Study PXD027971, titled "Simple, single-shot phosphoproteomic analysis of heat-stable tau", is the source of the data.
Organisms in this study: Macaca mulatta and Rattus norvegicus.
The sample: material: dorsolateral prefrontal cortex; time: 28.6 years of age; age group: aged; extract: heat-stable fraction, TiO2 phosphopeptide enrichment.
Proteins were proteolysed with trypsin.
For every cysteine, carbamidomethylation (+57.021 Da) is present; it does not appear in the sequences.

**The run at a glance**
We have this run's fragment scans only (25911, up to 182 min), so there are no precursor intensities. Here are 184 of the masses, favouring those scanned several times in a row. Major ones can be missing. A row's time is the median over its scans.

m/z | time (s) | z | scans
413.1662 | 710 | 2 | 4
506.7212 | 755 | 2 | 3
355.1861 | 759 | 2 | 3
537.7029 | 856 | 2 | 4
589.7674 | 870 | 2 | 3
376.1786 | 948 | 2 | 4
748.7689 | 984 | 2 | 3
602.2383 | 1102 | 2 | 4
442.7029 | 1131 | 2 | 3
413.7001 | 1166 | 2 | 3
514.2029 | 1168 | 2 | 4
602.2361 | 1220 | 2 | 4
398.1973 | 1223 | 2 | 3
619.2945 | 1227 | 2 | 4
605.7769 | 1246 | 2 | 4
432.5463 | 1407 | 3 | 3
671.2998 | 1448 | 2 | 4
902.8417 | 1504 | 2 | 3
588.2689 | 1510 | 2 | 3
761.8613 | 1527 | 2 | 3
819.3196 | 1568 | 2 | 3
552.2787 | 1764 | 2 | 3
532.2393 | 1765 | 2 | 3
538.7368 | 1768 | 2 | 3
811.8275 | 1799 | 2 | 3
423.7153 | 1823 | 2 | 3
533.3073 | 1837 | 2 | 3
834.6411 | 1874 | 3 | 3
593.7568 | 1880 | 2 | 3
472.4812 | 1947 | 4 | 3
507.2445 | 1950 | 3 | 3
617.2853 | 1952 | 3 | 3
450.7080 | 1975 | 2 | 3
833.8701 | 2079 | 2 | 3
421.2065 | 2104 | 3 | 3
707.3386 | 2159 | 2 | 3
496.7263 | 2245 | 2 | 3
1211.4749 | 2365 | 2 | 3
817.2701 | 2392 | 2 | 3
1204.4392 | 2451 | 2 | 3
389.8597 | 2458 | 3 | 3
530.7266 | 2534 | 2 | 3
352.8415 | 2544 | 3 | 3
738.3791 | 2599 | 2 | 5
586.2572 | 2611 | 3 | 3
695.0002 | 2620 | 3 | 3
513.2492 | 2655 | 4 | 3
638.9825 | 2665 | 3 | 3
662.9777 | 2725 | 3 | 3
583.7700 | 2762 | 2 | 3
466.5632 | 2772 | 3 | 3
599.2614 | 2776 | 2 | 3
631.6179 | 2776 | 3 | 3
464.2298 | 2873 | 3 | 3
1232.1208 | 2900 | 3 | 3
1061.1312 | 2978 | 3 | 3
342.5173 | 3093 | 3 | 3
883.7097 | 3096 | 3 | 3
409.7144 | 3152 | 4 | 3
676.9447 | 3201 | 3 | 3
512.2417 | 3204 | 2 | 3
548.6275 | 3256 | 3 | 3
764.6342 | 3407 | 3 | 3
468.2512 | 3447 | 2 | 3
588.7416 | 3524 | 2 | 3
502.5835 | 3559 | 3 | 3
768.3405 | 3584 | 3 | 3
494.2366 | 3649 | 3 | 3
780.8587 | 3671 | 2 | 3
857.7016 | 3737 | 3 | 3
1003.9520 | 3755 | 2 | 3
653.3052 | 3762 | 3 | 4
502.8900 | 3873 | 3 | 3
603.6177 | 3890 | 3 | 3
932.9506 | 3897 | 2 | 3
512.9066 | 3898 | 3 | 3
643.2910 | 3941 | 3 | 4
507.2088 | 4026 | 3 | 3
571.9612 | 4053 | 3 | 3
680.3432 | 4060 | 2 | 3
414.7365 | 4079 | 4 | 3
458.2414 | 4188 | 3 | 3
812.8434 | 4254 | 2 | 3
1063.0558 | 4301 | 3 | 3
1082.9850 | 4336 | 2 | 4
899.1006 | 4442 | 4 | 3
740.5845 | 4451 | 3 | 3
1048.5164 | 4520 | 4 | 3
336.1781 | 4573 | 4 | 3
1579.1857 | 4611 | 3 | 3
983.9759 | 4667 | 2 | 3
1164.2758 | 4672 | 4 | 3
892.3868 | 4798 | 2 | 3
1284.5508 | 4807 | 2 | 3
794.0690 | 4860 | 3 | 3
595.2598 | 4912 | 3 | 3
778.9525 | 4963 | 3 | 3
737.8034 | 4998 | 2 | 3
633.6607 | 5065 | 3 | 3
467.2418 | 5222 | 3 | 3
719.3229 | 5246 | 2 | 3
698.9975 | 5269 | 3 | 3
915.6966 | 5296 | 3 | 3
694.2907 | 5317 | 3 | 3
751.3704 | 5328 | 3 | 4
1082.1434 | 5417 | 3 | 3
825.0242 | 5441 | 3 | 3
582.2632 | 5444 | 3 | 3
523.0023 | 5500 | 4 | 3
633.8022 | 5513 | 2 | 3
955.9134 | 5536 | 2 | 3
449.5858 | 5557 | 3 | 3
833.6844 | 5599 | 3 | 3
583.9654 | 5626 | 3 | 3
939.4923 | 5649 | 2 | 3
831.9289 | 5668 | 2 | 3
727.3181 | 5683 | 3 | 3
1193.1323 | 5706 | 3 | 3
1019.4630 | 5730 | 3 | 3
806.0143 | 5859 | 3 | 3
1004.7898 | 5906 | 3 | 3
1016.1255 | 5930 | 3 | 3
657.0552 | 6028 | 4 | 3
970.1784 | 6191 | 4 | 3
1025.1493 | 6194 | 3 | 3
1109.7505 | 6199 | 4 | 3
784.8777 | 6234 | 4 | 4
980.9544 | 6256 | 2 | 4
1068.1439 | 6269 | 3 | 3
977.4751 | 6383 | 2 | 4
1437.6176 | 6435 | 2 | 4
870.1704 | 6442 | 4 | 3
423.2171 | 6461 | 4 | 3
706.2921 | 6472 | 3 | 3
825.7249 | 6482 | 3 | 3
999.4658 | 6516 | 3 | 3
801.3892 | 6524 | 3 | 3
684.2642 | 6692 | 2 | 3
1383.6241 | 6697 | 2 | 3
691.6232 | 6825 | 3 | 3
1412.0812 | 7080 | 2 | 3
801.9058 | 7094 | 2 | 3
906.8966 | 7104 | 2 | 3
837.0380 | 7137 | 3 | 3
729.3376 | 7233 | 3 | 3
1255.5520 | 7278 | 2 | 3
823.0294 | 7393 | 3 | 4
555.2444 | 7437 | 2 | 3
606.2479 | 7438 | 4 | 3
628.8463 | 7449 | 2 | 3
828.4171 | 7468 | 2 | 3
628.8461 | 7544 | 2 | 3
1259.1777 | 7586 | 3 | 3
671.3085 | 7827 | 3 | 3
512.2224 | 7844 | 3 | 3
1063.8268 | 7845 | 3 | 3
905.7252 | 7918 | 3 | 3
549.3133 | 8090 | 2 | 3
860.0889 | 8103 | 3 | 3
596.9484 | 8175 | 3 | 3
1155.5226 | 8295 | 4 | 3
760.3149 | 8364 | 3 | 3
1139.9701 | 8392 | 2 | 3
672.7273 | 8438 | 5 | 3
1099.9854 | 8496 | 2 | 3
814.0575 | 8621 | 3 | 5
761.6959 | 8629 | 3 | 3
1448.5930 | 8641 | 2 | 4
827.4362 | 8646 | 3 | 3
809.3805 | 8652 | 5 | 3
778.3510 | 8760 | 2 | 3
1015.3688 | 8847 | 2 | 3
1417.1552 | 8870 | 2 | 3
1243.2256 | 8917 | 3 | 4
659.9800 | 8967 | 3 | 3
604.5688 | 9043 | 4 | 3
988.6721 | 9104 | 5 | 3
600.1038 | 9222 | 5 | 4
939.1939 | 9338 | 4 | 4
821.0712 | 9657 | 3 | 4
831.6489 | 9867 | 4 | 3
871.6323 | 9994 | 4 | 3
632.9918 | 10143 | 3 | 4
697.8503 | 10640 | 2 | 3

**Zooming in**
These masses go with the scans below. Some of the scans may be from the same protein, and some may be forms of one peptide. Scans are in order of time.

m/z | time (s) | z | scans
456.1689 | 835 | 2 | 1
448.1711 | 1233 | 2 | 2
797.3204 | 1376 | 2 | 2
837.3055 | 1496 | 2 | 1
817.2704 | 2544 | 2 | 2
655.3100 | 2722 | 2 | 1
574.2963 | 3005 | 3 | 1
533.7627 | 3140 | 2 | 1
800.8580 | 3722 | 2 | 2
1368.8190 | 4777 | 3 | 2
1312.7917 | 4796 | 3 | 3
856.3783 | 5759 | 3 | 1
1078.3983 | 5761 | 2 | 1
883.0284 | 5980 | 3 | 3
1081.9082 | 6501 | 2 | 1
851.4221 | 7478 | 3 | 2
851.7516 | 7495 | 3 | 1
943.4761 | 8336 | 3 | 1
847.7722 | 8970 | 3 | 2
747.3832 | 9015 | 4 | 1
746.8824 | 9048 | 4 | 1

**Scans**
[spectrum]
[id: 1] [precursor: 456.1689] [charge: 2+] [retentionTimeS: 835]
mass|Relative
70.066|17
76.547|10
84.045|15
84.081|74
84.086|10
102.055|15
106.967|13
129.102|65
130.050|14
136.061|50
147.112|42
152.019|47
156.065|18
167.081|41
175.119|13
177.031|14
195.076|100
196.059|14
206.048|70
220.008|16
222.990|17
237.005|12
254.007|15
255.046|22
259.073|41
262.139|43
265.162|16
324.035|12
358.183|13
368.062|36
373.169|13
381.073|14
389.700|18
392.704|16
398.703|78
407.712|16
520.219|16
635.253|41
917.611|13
Best candidate: EM(ox)DEEDK
Estimated probability: 99%
Also possible: none in contention
Explained peaks:
m/z 147.112: y1
m/z 262.139: y2
m/z 520.219: y4
m/z 635.253: y5
m/z 129.102: y1-H2O
m/z 373.169: y3-H2O
m/z 259.073: b2-H2O
m/z 102.055: a1
m/z 84.045: E-H2O immonium
m/z 84.081: K-NH3 immonium

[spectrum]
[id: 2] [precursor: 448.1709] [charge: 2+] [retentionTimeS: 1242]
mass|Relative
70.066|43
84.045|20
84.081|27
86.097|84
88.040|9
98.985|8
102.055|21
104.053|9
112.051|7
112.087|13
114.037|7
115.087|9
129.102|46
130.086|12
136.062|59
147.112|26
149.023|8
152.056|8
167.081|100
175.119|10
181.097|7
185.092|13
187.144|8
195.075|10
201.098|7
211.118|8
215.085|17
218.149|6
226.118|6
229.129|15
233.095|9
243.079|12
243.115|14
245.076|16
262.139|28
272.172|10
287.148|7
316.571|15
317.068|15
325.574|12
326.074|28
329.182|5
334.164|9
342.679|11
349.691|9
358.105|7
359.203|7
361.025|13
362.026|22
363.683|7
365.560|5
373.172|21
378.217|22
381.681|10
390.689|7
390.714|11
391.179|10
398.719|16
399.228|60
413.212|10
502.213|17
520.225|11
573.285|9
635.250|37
Compared with scan 1, this peptide measures about 16.00 Da lighter. The peaks in common include scan 1's y1, y2, y4 and y5.
Best candidate: EMDEEDK
Estimated probability: 99%
Also possible: none in contention
Explained peaks:
m/z 147.112: y1
m/z 262.139: y2
m/z 391.179: y3
m/z 520.225: y4
m/z 635.250: y5
m/z 129.102: y1-H2O
m/z 130.086: y1-NH3
m/z 373.172: y3-H2O
m/z 502.213: y4-H2O
m/z 243.079: b2-H2O
m/z 358.105: b3-H2O
m/z 102.055: a1
m/z 233.095: a2
m/z 84.045: E-H2O immonium
m/z 84.081: K-NH3 immonium
m/z 88.040: D immonium
m/z 104.053: M immonium

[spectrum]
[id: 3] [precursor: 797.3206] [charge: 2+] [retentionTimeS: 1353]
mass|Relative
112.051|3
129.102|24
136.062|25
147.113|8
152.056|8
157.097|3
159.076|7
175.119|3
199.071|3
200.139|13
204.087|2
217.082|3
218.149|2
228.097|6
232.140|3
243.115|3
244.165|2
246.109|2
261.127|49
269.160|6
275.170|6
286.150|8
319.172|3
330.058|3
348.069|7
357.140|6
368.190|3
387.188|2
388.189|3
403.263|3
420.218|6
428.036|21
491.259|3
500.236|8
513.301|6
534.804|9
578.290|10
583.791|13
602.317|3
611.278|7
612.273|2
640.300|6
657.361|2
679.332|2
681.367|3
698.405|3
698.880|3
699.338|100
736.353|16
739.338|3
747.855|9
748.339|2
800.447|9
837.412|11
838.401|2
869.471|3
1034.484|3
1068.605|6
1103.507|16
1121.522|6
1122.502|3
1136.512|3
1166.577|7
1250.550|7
Best candidate: TGSESS(ph)QTGTSATSGR
Estimated probability: 70%
Also possible: TGSES(ph)SQTGTSATSGR (25%)
Explained peaks, assuming the first:
m/z 175.119: y1
m/z 232.140: y2
m/z 319.172: y3
m/z 420.218: y4
m/z 491.259: y5
m/z 578.290: y6
m/z 679.332: y7
m/z 736.353: y8
m/z 837.412: y9
m/z 159.076: b2
m/z 246.109: b3
m/z 1034.484: y11-H3PO4
m/z 1121.522: y12-H3PO4
m/z 1250.550: y13-H3PO4
m/z 228.097: b3-H2O
m/z 357.140: b4-H2O
m/z 748.339: parent-H3PO4++

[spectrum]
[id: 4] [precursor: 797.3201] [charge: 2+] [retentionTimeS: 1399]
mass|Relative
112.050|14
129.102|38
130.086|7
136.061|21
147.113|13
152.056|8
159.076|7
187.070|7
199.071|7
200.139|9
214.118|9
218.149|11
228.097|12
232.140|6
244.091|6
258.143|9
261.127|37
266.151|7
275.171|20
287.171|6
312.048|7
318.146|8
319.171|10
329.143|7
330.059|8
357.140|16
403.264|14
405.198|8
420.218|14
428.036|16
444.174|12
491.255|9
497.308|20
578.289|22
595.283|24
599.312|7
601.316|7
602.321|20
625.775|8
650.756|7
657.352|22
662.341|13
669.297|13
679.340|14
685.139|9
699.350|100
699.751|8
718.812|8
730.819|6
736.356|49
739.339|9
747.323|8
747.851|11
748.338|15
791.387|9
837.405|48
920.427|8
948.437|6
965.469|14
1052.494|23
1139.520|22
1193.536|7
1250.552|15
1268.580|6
Best candidate: TGS(ph)ESSQTGTSATSGR
Estimated probability: 95%
Also possible: none in contention
Explained peaks:
m/z 232.140: y2
m/z 319.171: y3
m/z 420.218: y4
m/z 491.255: y5
m/z 578.289: y6
m/z 679.340: y7
m/z 736.356: y8
m/z 837.405: y9
m/z 965.469: y10
m/z 1052.494: y11
m/z 1139.520: y12
m/z 1268.580: y13
m/z 159.076: b2
m/z 948.437: y10-NH3
m/z 1250.552: y13-H2O
m/z 625.775: y13-H2O++
m/z 669.297: y14-H3PO4++
m/z 228.097: b3-H3PO4
m/z 357.140: b4-H3PO4
m/z 444.174: b5-H3PO4
m/z 748.338: parent-H3PO4++
Likely interfering peptide: VGGEGGSEEEGSDKGAK, charge 2, m/z 796.86; its peaks: y1 147.113, b3 214.118, y2 218.149, y3 275.171, y4 403.264, y7 662.341, y8 791.387, y9 920.427

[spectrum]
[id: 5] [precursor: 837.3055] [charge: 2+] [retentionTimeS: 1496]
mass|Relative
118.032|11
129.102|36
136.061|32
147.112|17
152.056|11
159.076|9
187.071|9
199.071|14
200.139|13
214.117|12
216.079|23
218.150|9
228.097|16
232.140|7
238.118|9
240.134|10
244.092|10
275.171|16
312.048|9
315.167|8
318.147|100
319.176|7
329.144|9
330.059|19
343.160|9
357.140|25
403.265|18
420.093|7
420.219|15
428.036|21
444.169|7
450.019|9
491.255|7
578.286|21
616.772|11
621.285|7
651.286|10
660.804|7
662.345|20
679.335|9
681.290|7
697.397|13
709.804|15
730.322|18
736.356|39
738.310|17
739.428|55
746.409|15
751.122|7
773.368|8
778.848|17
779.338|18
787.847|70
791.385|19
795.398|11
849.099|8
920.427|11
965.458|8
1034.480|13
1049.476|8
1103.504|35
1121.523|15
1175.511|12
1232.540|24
Relative to scan 4, this peptide measures about 79.97 Da heavier. Recurring here: scan 4's y2, y3, y4, y5, y6, y7, y8 and y10.
Best candidate: TGS(ph)ESS(ph)QTGTSATSGR
Estimated probability: 85%
Also possible: T(ph)GSESS(ph)QTGTSATSGR (5%)
Explained peaks, assuming the first:
m/z 232.140: y2
m/z 319.176: y3
m/z 420.219: y4
m/z 491.255: y5
m/z 578.286: y6
m/z 679.335: y7
m/z 736.356: y8
m/z 965.458: y10
m/z 159.076: b2
m/z 1034.480: y11-H3PO4
m/z 1121.523: y12-H3PO4
m/z 228.097: b3-H3PO4
m/z 357.140: b4-H3PO4
m/z 444.169: b5-H3PO4

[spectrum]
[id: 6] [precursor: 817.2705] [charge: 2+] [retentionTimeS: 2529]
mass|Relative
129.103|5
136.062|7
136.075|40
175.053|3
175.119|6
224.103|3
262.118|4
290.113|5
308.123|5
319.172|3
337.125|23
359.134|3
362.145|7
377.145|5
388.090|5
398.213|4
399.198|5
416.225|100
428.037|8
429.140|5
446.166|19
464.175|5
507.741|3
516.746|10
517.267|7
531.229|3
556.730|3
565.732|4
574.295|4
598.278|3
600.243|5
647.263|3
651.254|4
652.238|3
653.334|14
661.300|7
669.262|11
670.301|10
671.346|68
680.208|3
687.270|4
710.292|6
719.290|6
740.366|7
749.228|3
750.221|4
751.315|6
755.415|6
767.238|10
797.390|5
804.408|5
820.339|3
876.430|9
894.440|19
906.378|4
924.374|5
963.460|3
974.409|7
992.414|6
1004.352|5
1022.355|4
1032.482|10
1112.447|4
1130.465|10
Best candidate: no confident match

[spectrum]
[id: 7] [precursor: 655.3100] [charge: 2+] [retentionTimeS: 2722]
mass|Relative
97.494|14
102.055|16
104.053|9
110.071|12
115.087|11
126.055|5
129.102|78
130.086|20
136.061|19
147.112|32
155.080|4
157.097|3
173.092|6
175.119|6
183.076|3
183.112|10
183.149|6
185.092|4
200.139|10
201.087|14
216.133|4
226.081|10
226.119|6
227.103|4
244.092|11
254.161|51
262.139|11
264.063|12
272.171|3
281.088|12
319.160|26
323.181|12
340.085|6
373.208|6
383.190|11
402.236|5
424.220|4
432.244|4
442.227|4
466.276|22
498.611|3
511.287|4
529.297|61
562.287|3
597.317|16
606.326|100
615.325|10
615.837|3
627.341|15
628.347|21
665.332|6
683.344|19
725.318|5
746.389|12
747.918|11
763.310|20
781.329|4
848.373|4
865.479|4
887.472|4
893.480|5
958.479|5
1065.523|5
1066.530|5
Best candidate: RPS(ph)SSSVPLGDK
Estimated probability: 50%
Also possible: RPSSS(ph)SVPLGDK (25%); RPSS(ph)SSVPLGDK (20%); RPSSSS(ph)VPLGDK (5%)
Explained peaks, assuming the first:
m/z 147.112: y1
m/z 262.139: y2
m/z 319.160: y3
m/z 432.244: y4
m/z 529.297: y5
m/z 254.161: b2
m/z 781.329: b7
m/z 129.102: y1-H2O
m/z 130.086: y1-NH3
m/z 511.287: y5-H2O
m/z 958.479: y10-H3PO4
m/z 323.181: b3-H3PO4
m/z 683.344: b7-H3PO4
m/z 763.310: b7-H2O
m/z 893.480: b9-H3PO4
m/z 1065.523: b11-H3PO4
m/z 606.326: parent-H3PO4++
m/z 383.190: internal PLGD
m/z 1066.530: b11-H3PO4 13C

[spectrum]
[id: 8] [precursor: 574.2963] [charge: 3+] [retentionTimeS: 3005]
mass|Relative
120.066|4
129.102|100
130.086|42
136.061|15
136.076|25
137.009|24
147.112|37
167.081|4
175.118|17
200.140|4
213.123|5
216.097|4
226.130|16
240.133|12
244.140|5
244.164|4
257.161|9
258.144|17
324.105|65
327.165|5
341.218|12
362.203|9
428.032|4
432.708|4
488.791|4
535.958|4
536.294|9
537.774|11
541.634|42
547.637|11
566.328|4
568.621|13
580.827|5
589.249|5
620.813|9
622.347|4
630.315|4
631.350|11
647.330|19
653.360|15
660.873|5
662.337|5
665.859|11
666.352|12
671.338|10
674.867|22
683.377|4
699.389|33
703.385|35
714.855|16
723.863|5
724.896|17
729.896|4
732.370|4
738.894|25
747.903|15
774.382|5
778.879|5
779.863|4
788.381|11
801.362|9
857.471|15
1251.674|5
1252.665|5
Best candidate: RS(ph)PVSTRPLPSTSQK
Estimated probability: 95%
Also possible: none in contention
Explained peaks:
m/z 147.112: y1
m/z 362.203: y3
m/z 647.330: y6
m/z 857.471: y8
m/z 699.389: y13++
m/z 324.105: b2
m/z 432.708: b7++
m/z 537.774: b9++
m/z 723.863: b13++
m/z 129.102: y1-H2O
m/z 130.086: y1-NH3
m/z 257.161: y2-H2O
m/z 258.144: y2-NH3
m/z 630.315: y6-NH3
m/z 774.382: y14-NH3++
m/z 226.130: b2-H3PO4
m/z 589.249: b5-H2O
m/z 488.791: b9-H3PO4++
m/z 580.827: b11-H3PO4++
m/z 620.813: b11-H2O++
m/z 631.350: b12-H3PO4++
m/z 671.338: b12-H2O++
m/z 674.867: b13-H3PO4++
m/z 714.855: b13-H2O++
m/z 738.894: b14-H3PO4++
m/z 778.879: b14-H2O++
m/z 541.634: parent-H3PO4+++
m/z 568.621: parent-NH3+++
m/z 216.097: internal SQ

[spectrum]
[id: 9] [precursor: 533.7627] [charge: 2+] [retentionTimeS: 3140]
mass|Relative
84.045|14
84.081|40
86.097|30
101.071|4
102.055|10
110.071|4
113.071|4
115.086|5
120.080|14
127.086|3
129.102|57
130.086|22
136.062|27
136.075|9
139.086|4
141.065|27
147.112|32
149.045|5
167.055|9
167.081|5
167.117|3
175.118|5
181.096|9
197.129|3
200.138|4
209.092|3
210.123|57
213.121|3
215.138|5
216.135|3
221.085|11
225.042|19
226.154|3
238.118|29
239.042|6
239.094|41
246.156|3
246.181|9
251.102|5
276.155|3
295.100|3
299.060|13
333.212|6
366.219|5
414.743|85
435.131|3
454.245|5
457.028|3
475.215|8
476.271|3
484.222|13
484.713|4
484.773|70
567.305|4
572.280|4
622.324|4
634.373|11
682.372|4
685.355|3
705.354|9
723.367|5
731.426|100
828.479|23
Best candidate: GT(ph)PPSTLSVK
Estimated probability: 99%
Also possible: none in contention
Explained peaks:
m/z 147.112: y1
m/z 246.181: y2
m/z 333.212: y3
m/z 634.373: y6
m/z 731.426: y7
m/z 366.219: y7++
m/z 828.479: y8
m/z 414.743: y8++
m/z 239.042: b2
m/z 129.102: y1-H2O
m/z 130.086: y1-NH3
m/z 141.065: b2-H3PO4
m/z 238.118: b3-H3PO4
m/z 723.367: b8-H3PO4
m/z 484.773: parent-H3PO4++
m/z 197.129: internal TL-H2O
m/z 215.138: internal TL
m/z 84.081: K-NH3 immonium
m/z 86.097: L/I immonium

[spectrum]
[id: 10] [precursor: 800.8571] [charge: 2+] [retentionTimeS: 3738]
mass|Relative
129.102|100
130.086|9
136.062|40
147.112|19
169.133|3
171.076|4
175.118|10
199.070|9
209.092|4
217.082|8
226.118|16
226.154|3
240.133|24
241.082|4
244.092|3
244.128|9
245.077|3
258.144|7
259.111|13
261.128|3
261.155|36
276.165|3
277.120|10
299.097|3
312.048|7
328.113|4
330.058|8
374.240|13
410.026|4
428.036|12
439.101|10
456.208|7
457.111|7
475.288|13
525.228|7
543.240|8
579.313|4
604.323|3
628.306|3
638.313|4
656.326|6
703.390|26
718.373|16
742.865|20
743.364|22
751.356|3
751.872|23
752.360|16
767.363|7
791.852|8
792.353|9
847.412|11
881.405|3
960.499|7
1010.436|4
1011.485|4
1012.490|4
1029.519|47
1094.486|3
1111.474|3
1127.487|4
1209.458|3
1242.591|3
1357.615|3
Best candidate: ESEKS(ph)LENETLNK
Estimated probability: 99%
Also possible: none in contention
Explained peaks:
m/z 147.112: y1
m/z 261.155: y2
m/z 374.240: y3
m/z 475.288: y4
m/z 604.323: y5
m/z 718.373: y6
m/z 847.412: y7
m/z 960.499: y8
m/z 1127.487: y9
m/z 628.306: y10++
m/z 217.082: b2
m/z 129.102: y1-H2O
m/z 130.086: y1-NH3
m/z 244.128: y2-NH3
m/z 1029.519: y9-H3PO4
m/z 579.313: y10-H3PO4++
m/z 199.070: b2-H2O
m/z 328.113: b3-H2O
m/z 456.208: b4-H2O
m/z 543.240: b5-H3PO4
m/z 656.326: b6-H3PO4
m/z 1209.458: b10-H2O
m/z 1242.591: b11-H3PO4
m/z 751.872: parent-H3PO4++
m/z 791.852: parent-H2O++
m/z 792.353: parent-NH3++

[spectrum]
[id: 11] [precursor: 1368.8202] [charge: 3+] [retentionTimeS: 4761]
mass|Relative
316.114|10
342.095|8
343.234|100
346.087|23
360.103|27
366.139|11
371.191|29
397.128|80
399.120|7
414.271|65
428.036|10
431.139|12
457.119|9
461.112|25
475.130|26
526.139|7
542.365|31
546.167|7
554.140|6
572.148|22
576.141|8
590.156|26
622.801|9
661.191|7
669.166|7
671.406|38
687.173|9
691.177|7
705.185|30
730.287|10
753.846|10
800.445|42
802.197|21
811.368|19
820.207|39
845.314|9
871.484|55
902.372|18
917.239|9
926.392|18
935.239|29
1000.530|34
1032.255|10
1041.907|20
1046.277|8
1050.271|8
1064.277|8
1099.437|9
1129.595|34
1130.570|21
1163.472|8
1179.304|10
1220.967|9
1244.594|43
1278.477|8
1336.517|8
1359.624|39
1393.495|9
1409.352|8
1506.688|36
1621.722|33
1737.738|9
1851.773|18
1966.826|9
Best candidate: LAADEDDDDDDEDDDDEDDDDDDFDDEEAEEKAPVK
Estimated probability: 99%
Also possible: none in contention
Explained peaks:
m/z 343.234: y3
m/z 414.271: y4
m/z 542.365: y5
m/z 671.406: y6
m/z 800.445: y7
m/z 871.484: y8
m/z 1000.530: y9
m/z 1244.594: y11
m/z 622.801: y11++
m/z 1359.624: y12
m/z 1506.688: y13
m/z 753.846: y13++
m/z 1621.722: y14
m/z 811.368: y14++
m/z 1851.773: y16
m/z 926.392: y16++
m/z 1966.826: y17
m/z 1220.967: y21++
m/z 1278.477: y22++
m/z 1393.495: y24++
m/z 371.191: b4
m/z 730.287: b7
m/z 845.314: b8
m/z 316.114: internal ADE
m/z 342.095: internal DED-H2O
m/z 346.087: internal DDD
m/z 360.103: internal DED
m/z 431.139: internal ADED
m/z 461.112: internal DDDD
m/z 475.130: internal DEDD

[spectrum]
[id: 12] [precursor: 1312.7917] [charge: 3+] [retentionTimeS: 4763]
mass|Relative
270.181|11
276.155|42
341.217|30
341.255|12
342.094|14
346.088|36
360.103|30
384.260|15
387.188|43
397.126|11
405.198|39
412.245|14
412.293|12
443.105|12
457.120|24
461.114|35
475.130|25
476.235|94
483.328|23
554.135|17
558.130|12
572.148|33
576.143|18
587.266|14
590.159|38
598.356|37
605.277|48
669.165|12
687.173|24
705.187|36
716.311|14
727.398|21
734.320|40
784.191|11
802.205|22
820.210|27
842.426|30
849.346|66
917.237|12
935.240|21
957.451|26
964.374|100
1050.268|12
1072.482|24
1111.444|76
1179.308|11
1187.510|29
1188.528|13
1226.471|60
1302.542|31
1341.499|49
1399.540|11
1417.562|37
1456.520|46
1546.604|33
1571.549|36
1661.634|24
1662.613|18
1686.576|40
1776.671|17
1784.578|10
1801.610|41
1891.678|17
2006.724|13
Best candidate: VKLAADEDDDDDDEDDDDEDDDDDDFDDEEAEEK
Estimated probability: 99%
Also possible: none in contention
Explained peaks:
m/z 276.155: y2
m/z 405.198: y3
m/z 476.235: y4
m/z 605.277: y5
m/z 734.320: y6
m/z 849.346: y7
m/z 964.374: y8
m/z 1111.444: y9
m/z 1226.471: y10
m/z 1341.499: y11
m/z 1456.520: y12
m/z 1571.549: y13
m/z 1686.576: y14
m/z 1801.610: y15
m/z 341.255: b3
m/z 412.293: b4
m/z 483.328: b5
m/z 598.356: b6
m/z 727.398: b7
m/z 842.426: b8
m/z 957.451: b9
m/z 1072.482: b10
m/z 1187.510: b11
m/z 1302.542: b12
m/z 1417.562: b13
m/z 1546.604: b14
m/z 1661.634: b15
m/z 1776.671: b16
m/z 1891.678: b17
m/z 2006.724: b18
m/z 387.188: y3-H2O
m/z 587.266: y5-H2O
m/z 716.311: y6-H2O
m/z 1784.578: y15-NH3
m/z 1399.540: b13-H2O
m/z 342.094: internal DED-H2O
m/z 346.088: internal DDD
m/z 360.103: internal DED
m/z 384.260: internal KLAA
m/z 461.114: internal DDDD
m/z 475.130: internal DEDD

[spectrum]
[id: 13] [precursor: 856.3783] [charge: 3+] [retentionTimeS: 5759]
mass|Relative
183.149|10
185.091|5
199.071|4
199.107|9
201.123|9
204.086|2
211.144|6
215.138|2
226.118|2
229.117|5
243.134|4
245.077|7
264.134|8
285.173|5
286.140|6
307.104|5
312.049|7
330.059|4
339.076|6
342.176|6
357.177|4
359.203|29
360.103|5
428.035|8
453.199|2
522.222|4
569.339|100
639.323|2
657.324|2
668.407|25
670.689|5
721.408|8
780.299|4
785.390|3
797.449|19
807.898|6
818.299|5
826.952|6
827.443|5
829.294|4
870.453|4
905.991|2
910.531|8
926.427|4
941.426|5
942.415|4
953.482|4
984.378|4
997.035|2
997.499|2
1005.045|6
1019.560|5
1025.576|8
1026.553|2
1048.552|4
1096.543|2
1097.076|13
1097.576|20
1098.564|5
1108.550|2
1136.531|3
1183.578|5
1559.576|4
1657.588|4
Best candidate: VADAKGDSES(ph)EEDEDLEVPIPSR
Estimated probability: 45%
Also possible: VADAKGDS(ph)ESEEDEDLEVPIPSR (45%)
Explained peaks, assuming the first:
m/z 359.203: y3
m/z 569.339: y5
m/z 285.173: y5++
m/z 668.407: y6
m/z 797.449: y7
m/z 910.531: y8
m/z 1025.576: y9
m/z 286.140: b3
m/z 357.177: b4
m/z 657.324: b7
m/z 1657.588: b15
m/z 829.294: b15++
m/z 342.176: y3-NH3
m/z 942.415: b10-H3PO4
m/z 1559.576: b15-H3PO4
m/z 780.299: b15-H3PO4++
m/z 183.149: internal PI-CO
m/z 185.091: internal PS
m/z 201.123: internal DL-CO
m/z 211.144: internal PI
m/z 215.138: internal LE-CO
m/z 229.117: internal DL
m/z 243.134: internal LE
m/z 245.077: internal ED
m/z 360.103: internal DED

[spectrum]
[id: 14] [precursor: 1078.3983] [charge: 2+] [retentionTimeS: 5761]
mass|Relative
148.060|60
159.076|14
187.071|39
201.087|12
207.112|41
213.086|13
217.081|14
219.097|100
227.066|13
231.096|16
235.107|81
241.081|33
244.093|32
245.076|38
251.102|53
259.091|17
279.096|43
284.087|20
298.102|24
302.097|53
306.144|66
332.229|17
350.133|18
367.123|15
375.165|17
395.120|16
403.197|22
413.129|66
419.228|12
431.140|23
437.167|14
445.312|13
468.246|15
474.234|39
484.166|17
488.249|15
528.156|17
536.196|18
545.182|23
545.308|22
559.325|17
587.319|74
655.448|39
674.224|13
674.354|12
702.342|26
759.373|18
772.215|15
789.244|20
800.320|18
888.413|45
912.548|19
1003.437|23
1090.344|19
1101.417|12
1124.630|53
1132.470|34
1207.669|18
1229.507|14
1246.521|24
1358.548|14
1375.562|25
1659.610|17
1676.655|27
Best candidate: YAALS(ph)VDGEDENEGEDYAE
Estimated probability: 99%
Also possible: none in contention
Explained peaks:
m/z 148.060: y1
m/z 219.097: y2
m/z 235.107: b2
m/z 306.144: b3
m/z 419.228: b4
m/z 800.320: b7
m/z 1101.417: b10
m/z 1659.610: b15
m/z 201.087: y2-H2O
m/z 488.249: b5-H3PO4
m/z 587.319: b6-H3PO4
m/z 702.342: b7-H3PO4
m/z 759.373: b8-H3PO4
m/z 888.413: b9-H3PO4
m/z 1003.437: b10-H3PO4
m/z 1132.470: b11-H3PO4
m/z 1246.521: b12-H3PO4
m/z 1375.562: b13-H3PO4
m/z 1676.655: b16-H3PO4
m/z 207.112: a2
m/z 159.076: internal GE-CO
m/z 187.071: internal GE
m/z 217.081: internal ED-CO
m/z 227.066: internal ED-H2O
m/z 244.093: internal EN
m/z 245.076: internal ED
m/z 251.102: internal DY-CO
m/z 279.096: internal DY
m/z 284.087: internal DGE-H2O
m/z 302.097: internal DGE
m/z 350.133: internal DYA
m/z 431.140: internal GEDE

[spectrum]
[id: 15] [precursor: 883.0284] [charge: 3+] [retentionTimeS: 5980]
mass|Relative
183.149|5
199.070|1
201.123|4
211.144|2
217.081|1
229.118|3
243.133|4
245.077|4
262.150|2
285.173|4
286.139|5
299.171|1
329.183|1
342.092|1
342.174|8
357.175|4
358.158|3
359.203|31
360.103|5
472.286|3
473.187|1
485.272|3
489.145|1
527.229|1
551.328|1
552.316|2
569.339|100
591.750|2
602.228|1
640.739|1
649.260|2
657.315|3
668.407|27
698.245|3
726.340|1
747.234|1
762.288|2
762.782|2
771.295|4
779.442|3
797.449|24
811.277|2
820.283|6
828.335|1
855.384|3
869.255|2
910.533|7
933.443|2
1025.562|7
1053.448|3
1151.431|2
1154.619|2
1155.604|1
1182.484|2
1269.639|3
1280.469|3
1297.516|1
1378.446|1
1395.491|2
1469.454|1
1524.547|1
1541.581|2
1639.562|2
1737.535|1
Best candidate: VADAKGDS(ph)ES(ph)EEDEDLEVPIPSR
Estimated probability: 99%
Also possible: none in contention
Explained peaks:
m/z 262.150: y2
m/z 359.203: y3
m/z 472.286: y4
m/z 569.339: y5
m/z 285.173: y5++
m/z 668.407: y6
m/z 797.449: y7
m/z 910.533: y8
m/z 1025.562: y9
m/z 1269.639: y11
m/z 286.139: b3
m/z 357.175: b4
m/z 485.272: b5
m/z 657.315: b7
m/z 1378.446: b12
m/z 747.234: b13++
m/z 1737.535: b15
m/z 342.174: y3-NH3
m/z 551.328: y5-H2O
m/z 552.316: y5-NH3
m/z 779.442: y7-H2O
m/z 726.340: b8-H3PO4
m/z 855.384: b9-H3PO4
m/z 1151.431: b11-H3PO4
m/z 1280.469: b12-H3PO4
m/z 640.739: b12-H3PO4++
m/z 1395.491: b13-H3PO4
m/z 698.245: b13-H3PO4++
m/z 1639.562: b15-H3PO4
m/z 820.283: b15-H3PO4++
m/z 329.183: a4
m/z 183.149: internal PI-CO
m/z 201.123: internal DL-CO
m/z 211.144: internal PI
m/z 217.081: internal ED-CO
m/z 229.118: internal DL
m/z 243.133: internal LE
m/z 245.077: internal ED
m/z 342.092: internal DED-H2O
m/z 358.158: internal EDL
m/z 360.103: internal DED
m/z 473.187: internal DEDL
m/z 489.145: internal EDED

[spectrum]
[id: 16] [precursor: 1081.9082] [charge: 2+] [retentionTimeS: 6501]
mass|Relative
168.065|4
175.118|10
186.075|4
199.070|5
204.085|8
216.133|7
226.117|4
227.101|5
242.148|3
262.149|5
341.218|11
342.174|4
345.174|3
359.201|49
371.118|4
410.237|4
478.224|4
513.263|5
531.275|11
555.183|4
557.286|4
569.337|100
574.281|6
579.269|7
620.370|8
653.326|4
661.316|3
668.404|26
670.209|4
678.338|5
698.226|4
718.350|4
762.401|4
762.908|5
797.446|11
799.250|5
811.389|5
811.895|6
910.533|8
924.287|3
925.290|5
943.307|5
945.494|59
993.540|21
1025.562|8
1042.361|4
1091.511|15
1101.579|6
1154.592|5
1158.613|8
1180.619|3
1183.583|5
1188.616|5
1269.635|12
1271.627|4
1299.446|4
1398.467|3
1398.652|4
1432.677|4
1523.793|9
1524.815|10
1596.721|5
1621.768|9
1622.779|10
Relative to scan 15, the neutral mass is about 484.26 Da lighter. The peaks in common include scan 15's y2, y3, y5, y6, y7, y8, y9 and y11.
Best candidate: GDS(ph)ES(ph)EEDEDLEVPIPSR
Estimated probability: 99%
Also possible: none in contention
Explained peaks:
m/z 175.118: y1
m/z 262.149: y2
m/z 359.201: y3
m/z 569.337: y5
m/z 668.404: y6
m/z 797.446: y7
m/z 910.533: y8
m/z 1025.562: y9
m/z 1154.592: y10
m/z 1269.635: y11
m/z 1398.652: y12
m/z 342.174: y3-NH3
m/z 1596.721: y14-H3PO4
m/z 371.118: b4-H3PO4

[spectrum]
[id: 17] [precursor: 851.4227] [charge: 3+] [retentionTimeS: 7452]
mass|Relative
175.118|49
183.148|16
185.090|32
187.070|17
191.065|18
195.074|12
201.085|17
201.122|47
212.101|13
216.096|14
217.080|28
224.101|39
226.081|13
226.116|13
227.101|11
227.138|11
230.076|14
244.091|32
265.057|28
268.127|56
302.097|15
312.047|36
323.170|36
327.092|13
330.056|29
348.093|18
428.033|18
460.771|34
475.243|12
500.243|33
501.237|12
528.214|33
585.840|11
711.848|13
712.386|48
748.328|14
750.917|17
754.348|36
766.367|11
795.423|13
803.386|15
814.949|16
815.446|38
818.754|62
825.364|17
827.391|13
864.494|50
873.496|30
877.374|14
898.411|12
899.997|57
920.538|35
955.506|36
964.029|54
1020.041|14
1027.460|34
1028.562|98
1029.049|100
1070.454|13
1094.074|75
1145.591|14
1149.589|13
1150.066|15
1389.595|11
Best candidate: S(ph)PTMEQAVQTASAHLPAPAPVGRR
Estimated probability: 70%
Also possible: SPT(ph)MEQAVQTASAHLPAPAPVGRR (20%)
Explained peaks, assuming the first:
m/z 175.118: y1
m/z 920.538: y9
m/z 460.771: y9++
m/z 585.840: y11++
m/z 750.917: y15++
m/z 814.949: y16++
m/z 864.494: y17++
m/z 899.997: y18++
m/z 964.029: y19++
m/z 1028.562: y20++
m/z 1094.074: y21++
m/z 265.057: b2
m/z 955.506: y19-NH3++
m/z 1020.041: y20-NH3++
m/z 268.127: b3-H3PO4
m/z 348.093: b3-H2O
m/z 528.214: b5-H3PO4
m/z 818.754: parent-H3PO4+++

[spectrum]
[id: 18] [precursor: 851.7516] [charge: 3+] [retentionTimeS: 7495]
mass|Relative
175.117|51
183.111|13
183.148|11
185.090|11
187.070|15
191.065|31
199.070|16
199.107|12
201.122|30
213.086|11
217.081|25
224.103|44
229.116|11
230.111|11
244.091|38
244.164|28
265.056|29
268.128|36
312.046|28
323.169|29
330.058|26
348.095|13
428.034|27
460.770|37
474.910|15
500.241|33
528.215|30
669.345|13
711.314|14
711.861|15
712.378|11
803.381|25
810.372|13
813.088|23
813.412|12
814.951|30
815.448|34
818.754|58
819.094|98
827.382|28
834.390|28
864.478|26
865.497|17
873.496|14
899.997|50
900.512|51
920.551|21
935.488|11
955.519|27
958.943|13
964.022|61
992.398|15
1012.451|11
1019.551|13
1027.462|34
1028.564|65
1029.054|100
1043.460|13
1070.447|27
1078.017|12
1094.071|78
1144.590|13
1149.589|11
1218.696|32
Best candidate: S(ph)PTMEQAVQTASAHLPAPAPVGRR isolated at M+1
Estimated probability: 85%
Also possible: none in contention
Explained peaks:
m/z 175.117: y1
m/z 460.770: y9++
m/z 814.951: y16++
m/z 864.478: y17++
m/z 899.997: y18++
m/z 964.022: y19++
m/z 1094.071: y21++
m/z 1144.590: y22++
m/z 265.056: b2
m/z 955.519: y19-NH3++
m/z 1019.551: y20-H2O++
m/z 268.128: b3-H3PO4
m/z 348.095: b3-H2O
m/z 528.215: b5-H3PO4
m/z 711.314: b14-H3PO4++
m/z 818.754: parent-H3PO4+++
m/z 230.111: internal ASA
m/z 815.448: y16++ 13C
m/z 819.094: parent-H3PO4+++ 13C

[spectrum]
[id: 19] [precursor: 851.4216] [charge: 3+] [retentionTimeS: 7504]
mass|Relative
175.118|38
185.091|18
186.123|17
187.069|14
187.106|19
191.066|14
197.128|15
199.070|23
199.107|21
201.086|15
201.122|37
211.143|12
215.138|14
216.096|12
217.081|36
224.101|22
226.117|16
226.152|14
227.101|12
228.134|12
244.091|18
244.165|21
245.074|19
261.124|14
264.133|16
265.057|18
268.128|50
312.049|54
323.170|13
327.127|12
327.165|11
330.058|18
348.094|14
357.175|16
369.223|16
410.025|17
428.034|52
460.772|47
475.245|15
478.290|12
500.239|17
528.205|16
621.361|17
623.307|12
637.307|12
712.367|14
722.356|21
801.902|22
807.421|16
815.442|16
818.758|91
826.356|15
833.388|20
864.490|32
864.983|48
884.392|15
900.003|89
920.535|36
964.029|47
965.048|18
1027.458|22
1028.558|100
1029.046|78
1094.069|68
Best candidate: S(ph)PTMEQAVQTASAHLPAPAPVGRR
Estimated probability: 70%
Also possible: SPT(ph)MEQAVQTASAHLPAPAPVGRR (15%)
Explained peaks, assuming the first:
m/z 175.118: y1
m/z 920.535: y9
m/z 460.772: y9++
m/z 621.361: y12++
m/z 864.490: y17++
m/z 900.003: y18++
m/z 964.029: y19++
m/z 1028.558: y20++
m/z 1094.069: y21++
m/z 265.057: b2
m/z 268.128: b3-H3PO4
m/z 348.094: b3-H2O
m/z 528.205: b5-H3PO4
m/z 818.758: parent-H3PO4+++

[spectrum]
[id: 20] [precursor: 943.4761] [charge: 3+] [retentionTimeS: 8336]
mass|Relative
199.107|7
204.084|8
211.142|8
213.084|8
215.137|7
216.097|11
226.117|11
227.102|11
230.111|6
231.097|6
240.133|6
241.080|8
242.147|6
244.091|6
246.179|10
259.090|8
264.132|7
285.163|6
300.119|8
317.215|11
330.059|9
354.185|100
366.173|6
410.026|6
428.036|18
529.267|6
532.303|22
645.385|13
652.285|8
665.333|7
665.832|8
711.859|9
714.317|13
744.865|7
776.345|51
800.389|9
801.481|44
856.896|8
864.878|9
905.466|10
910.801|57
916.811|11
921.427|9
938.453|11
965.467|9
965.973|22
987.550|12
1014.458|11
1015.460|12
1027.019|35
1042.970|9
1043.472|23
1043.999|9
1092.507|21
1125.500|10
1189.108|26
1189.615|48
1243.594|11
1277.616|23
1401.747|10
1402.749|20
Best candidate: RQS(ph)PARPPGPSTDTEALADGVLSQAVK
Estimated probability: 90%
Also possible: none in contention
Explained peaks:
m/z 246.179: y2
m/z 317.215: y3
m/z 532.303: y5
m/z 645.385: y6
m/z 801.481: y8
m/z 987.550: y10
m/z 1401.747: y14
m/z 1027.019: y21++
m/z 1189.108: y24++
m/z 285.163: b2
m/z 776.345: b6
m/z 714.317: b13++
m/z 864.878: b16++
m/z 921.427: b17++
m/z 1014.458: b19++
m/z 1042.970: b20++
m/z 1092.507: b21++
m/z 354.185: b3-H3PO4
m/z 665.333: b13-H3PO4++
m/z 965.467: b19-H3PO4++
m/z 910.801: parent-H3PO4+++
m/z 213.084: internal TE-H2O
m/z 216.097: internal SQ
m/z 231.097: internal TE
m/z 244.091: internal ADG
m/z 665.832: b13-H3PO4++ 13C
m/z 1189.615: y24++ 13C

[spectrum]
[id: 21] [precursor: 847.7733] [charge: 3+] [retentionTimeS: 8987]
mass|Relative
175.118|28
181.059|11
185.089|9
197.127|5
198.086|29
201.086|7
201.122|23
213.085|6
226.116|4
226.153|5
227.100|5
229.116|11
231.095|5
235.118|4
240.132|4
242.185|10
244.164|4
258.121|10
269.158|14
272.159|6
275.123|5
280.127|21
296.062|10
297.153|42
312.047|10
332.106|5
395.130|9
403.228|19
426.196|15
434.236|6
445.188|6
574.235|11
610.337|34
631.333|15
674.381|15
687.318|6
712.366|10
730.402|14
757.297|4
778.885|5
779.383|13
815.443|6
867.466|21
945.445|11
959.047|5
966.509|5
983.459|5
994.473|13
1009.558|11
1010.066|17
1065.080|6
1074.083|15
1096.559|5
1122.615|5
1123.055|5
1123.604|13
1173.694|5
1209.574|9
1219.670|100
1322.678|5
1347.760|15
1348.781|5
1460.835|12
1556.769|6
Best candidate: S(ph)QVETDDLILKPGVVHVIDIDR
Estimated probability: 99%
Also possible: none in contention
Explained peaks:
m/z 175.118: y1
m/z 403.228: y3
m/z 631.333: y5
m/z 730.402: y6
m/z 867.466: y7
m/z 434.236: y7++
m/z 1122.615: y10
m/z 1219.670: y11
m/z 610.337: y11++
m/z 1347.760: y12
m/z 674.381: y12++
m/z 1460.835: y13
m/z 959.047: y17++
m/z 1009.558: y18++
m/z 1074.083: y19++
m/z 1123.604: y20++
m/z 296.062: b2
m/z 395.130: b3
m/z 1065.080: y19-H2O++
m/z 198.086: b2-H3PO4
m/z 297.153: b3-H3PO4
m/z 426.196: b4-H3PO4
m/z 757.297: b7-H3PO4
m/z 983.459: b9-H3PO4
m/z 1096.559: b10-H3PO4
m/z 779.383: b14-H2O++
m/z 201.122: internal VE-CO
m/z 213.085: internal ET-H2O
m/z 226.153: internal KP
m/z 229.116: internal VE
m/z 231.095: internal ET
m/z 242.185: internal LK
m/z 332.106: internal TDD
m/z 445.188: internal VETD
m/z 1010.066: y18++ 13C

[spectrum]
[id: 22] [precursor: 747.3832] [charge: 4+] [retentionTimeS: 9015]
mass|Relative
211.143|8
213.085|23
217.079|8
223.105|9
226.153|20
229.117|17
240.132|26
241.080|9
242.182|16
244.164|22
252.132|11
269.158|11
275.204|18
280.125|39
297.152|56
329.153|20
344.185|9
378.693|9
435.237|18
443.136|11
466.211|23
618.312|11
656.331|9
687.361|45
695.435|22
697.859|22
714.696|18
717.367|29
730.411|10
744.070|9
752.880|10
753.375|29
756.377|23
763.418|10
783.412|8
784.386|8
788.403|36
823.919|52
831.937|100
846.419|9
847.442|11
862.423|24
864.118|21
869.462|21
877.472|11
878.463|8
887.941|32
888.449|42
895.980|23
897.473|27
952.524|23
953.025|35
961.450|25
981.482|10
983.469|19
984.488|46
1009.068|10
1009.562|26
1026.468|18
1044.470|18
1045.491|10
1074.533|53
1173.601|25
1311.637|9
Best candidate: S(ph)QVETDDLILKPGVVHVIDIDRGEEK isolated at M+2
Estimated probability: 90%
Also possible: none in contention
Explained peaks:
m/z 618.312: y5
m/z 846.419: y7
m/z 961.450: y8
m/z 1074.533: y9
m/z 1173.601: y10
m/z 783.412: y14++
m/z 831.937: y15++
m/z 895.980: y16++
m/z 952.524: y17++
m/z 1009.068: y18++
m/z 864.118: y23+++
m/z 297.152: b3-H3PO4
m/z 983.469: b9-H3PO4
m/z 329.153: internal DRG
m/z 953.025: y17++ 13C
m/z 1009.562: y18++ 13C

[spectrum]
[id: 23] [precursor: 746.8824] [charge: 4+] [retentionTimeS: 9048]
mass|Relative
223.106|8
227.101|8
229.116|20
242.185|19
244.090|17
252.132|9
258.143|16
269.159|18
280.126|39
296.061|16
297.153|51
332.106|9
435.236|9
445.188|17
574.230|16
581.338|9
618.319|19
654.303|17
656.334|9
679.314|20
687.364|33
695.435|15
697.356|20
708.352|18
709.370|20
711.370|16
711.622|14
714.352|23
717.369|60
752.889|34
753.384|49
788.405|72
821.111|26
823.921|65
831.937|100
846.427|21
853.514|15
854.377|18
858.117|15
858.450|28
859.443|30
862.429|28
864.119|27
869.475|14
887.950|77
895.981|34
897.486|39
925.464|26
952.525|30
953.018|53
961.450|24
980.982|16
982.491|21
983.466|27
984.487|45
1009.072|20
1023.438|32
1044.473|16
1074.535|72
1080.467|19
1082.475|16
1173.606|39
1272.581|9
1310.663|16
Compared with scan 21, the neutral mass is about 443.20 Da heavier. Recurring here: that scan's b2. Moved by the same mass: that scan's y1 to 618.319 (y5 here), y3 to 846.427 (y7 here), y5 to 1074.535 (y9 here), y6 to 1173.606 (y10 here), y7 to 1310.663 (y11 here).
Best candidate: S(ph)QVETDDLILKPGVVHVIDIDRGEEK
Estimated probability: 98%
Also possible: none in contention
Explained peaks:
m/z 618.319: y5
m/z 846.427: y7
m/z 961.450: y8
m/z 1074.535: y9
m/z 1173.606: y10
m/z 1310.663: y11
m/z 831.937: y15++
m/z 895.981: y16++
m/z 952.525: y17++
m/z 1009.072: y18++
m/z 821.111: y22+++
m/z 864.119: y23+++
m/z 296.061: b2
m/z 258.143: y2-H2O
m/z 445.188: y4-NH3
m/z 297.153: b3-H3PO4
m/z 983.466: b9-H3PO4
m/z 332.106: internal TDD
m/z 953.018: y17++ 13C

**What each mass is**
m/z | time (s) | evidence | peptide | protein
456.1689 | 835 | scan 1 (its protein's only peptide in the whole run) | EM(ox)DEEDK | Coiled-coil domain-containing protein 72 (F7H2I7) (rests on one peptide)
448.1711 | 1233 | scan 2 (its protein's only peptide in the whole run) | EMDEEDK | Coiled-coil domain-containing protein 72 (F7H2I7) (rests on one peptide)
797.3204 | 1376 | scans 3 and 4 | TGS(ph)ESSQTGTSATSGR | EIF4B
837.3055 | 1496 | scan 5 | TGS(ph)ESS(ph)QTGTSATSGR (site uncertain) | EIF4B
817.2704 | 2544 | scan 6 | unassigned | -
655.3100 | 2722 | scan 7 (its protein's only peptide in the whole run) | RPS(ph)SSSVPLGDK (site uncertain) | NDE1 (rests on one peptide)
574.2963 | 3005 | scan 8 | RS(ph)PVSTRPLPSTSQK | LSM14A
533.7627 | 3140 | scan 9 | GT(ph)PPSTLSVK | HMGN3
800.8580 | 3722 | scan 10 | ESEKS(ph)LENETLNK | EIF4B
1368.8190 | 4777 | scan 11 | LAADEDDDDDDEDDDDEDDDDDDFDDEEAEEKAPVK | NPM1
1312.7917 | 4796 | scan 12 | VKLAADEDDDDDDEDDDDEDDDDDDFDDEEAEEK | NPM1
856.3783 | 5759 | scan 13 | VADAKGDSES(ph)EEDEDLEVPIPSR (site uncertain) | PRKAR2A
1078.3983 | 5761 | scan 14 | YAALS(ph)VDGEDENEGEDYAE | EIF4B
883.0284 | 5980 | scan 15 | VADAKGDS(ph)ES(ph)EEDEDLEVPIPSR | PRKAR2A
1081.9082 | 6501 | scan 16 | GDS(ph)ES(ph)EEDEDLEVPIPSR | PRKAR2A
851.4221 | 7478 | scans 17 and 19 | S(ph)PTMEQAVQTASAHLPAPAPVGRR (site uncertain) | LSM14A
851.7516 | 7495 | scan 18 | S(ph)PTMEQAVQTASAHLPAPAPVGRR isolated at M+1 | LSM14A
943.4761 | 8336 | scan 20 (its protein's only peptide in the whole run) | RQS(ph)PARPPGPSTDTEALADGVLSQAVK | GPKOW (rests on one peptide)
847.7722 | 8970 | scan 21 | S(ph)QVETDDLILKPGVVHVIDIDR | Aquaporin-4 (A0A8J8YNJ5)
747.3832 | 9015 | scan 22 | S(ph)QVETDDLILKPGVVHVIDIDRGEEK isolated at M+2 | Aquaporin-4 (A0A8J8YNJ5)
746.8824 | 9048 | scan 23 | S(ph)QVETDDLILKPGVVHVIDIDRGEEK | Aquaporin-4 (A0A8J8YNJ5)

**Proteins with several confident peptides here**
- Scans 3, 4, 5, 10 and 14: 3 peptides of Eukaryotic translation initiation factor 4B (EIF4B, I0FPS4). These scans cover residues 416-431, 442-454 and 594-612 of its 612 residues.
- Scans 8, 17, 18 and 19: 2 peptides of LSM14A mRNA processing body assembly factor (LSM14A, A0A1D5R7S2). These scans cover residues 192-229 of its 487 residues.
- Scans 11 and 12: 2 peptides of Nucleophosmin (NPM1, F7AWJ2). These scans cover residues 156-193 of its 294 residues.
- Scans 13, 15 and 16: 2 peptides of cAMP-dependent protein kinase type II-alpha regulatory subunit (PRKAR2A, F7HAK5). These scans cover residues 71-93 of its 404 residues.
- Scans 21, 22 and 23: 2 peptides of Aquaporin-4 (EGK_09598, A0A8J8YNJ5). These scans cover residues 285-310 of its 323 residues.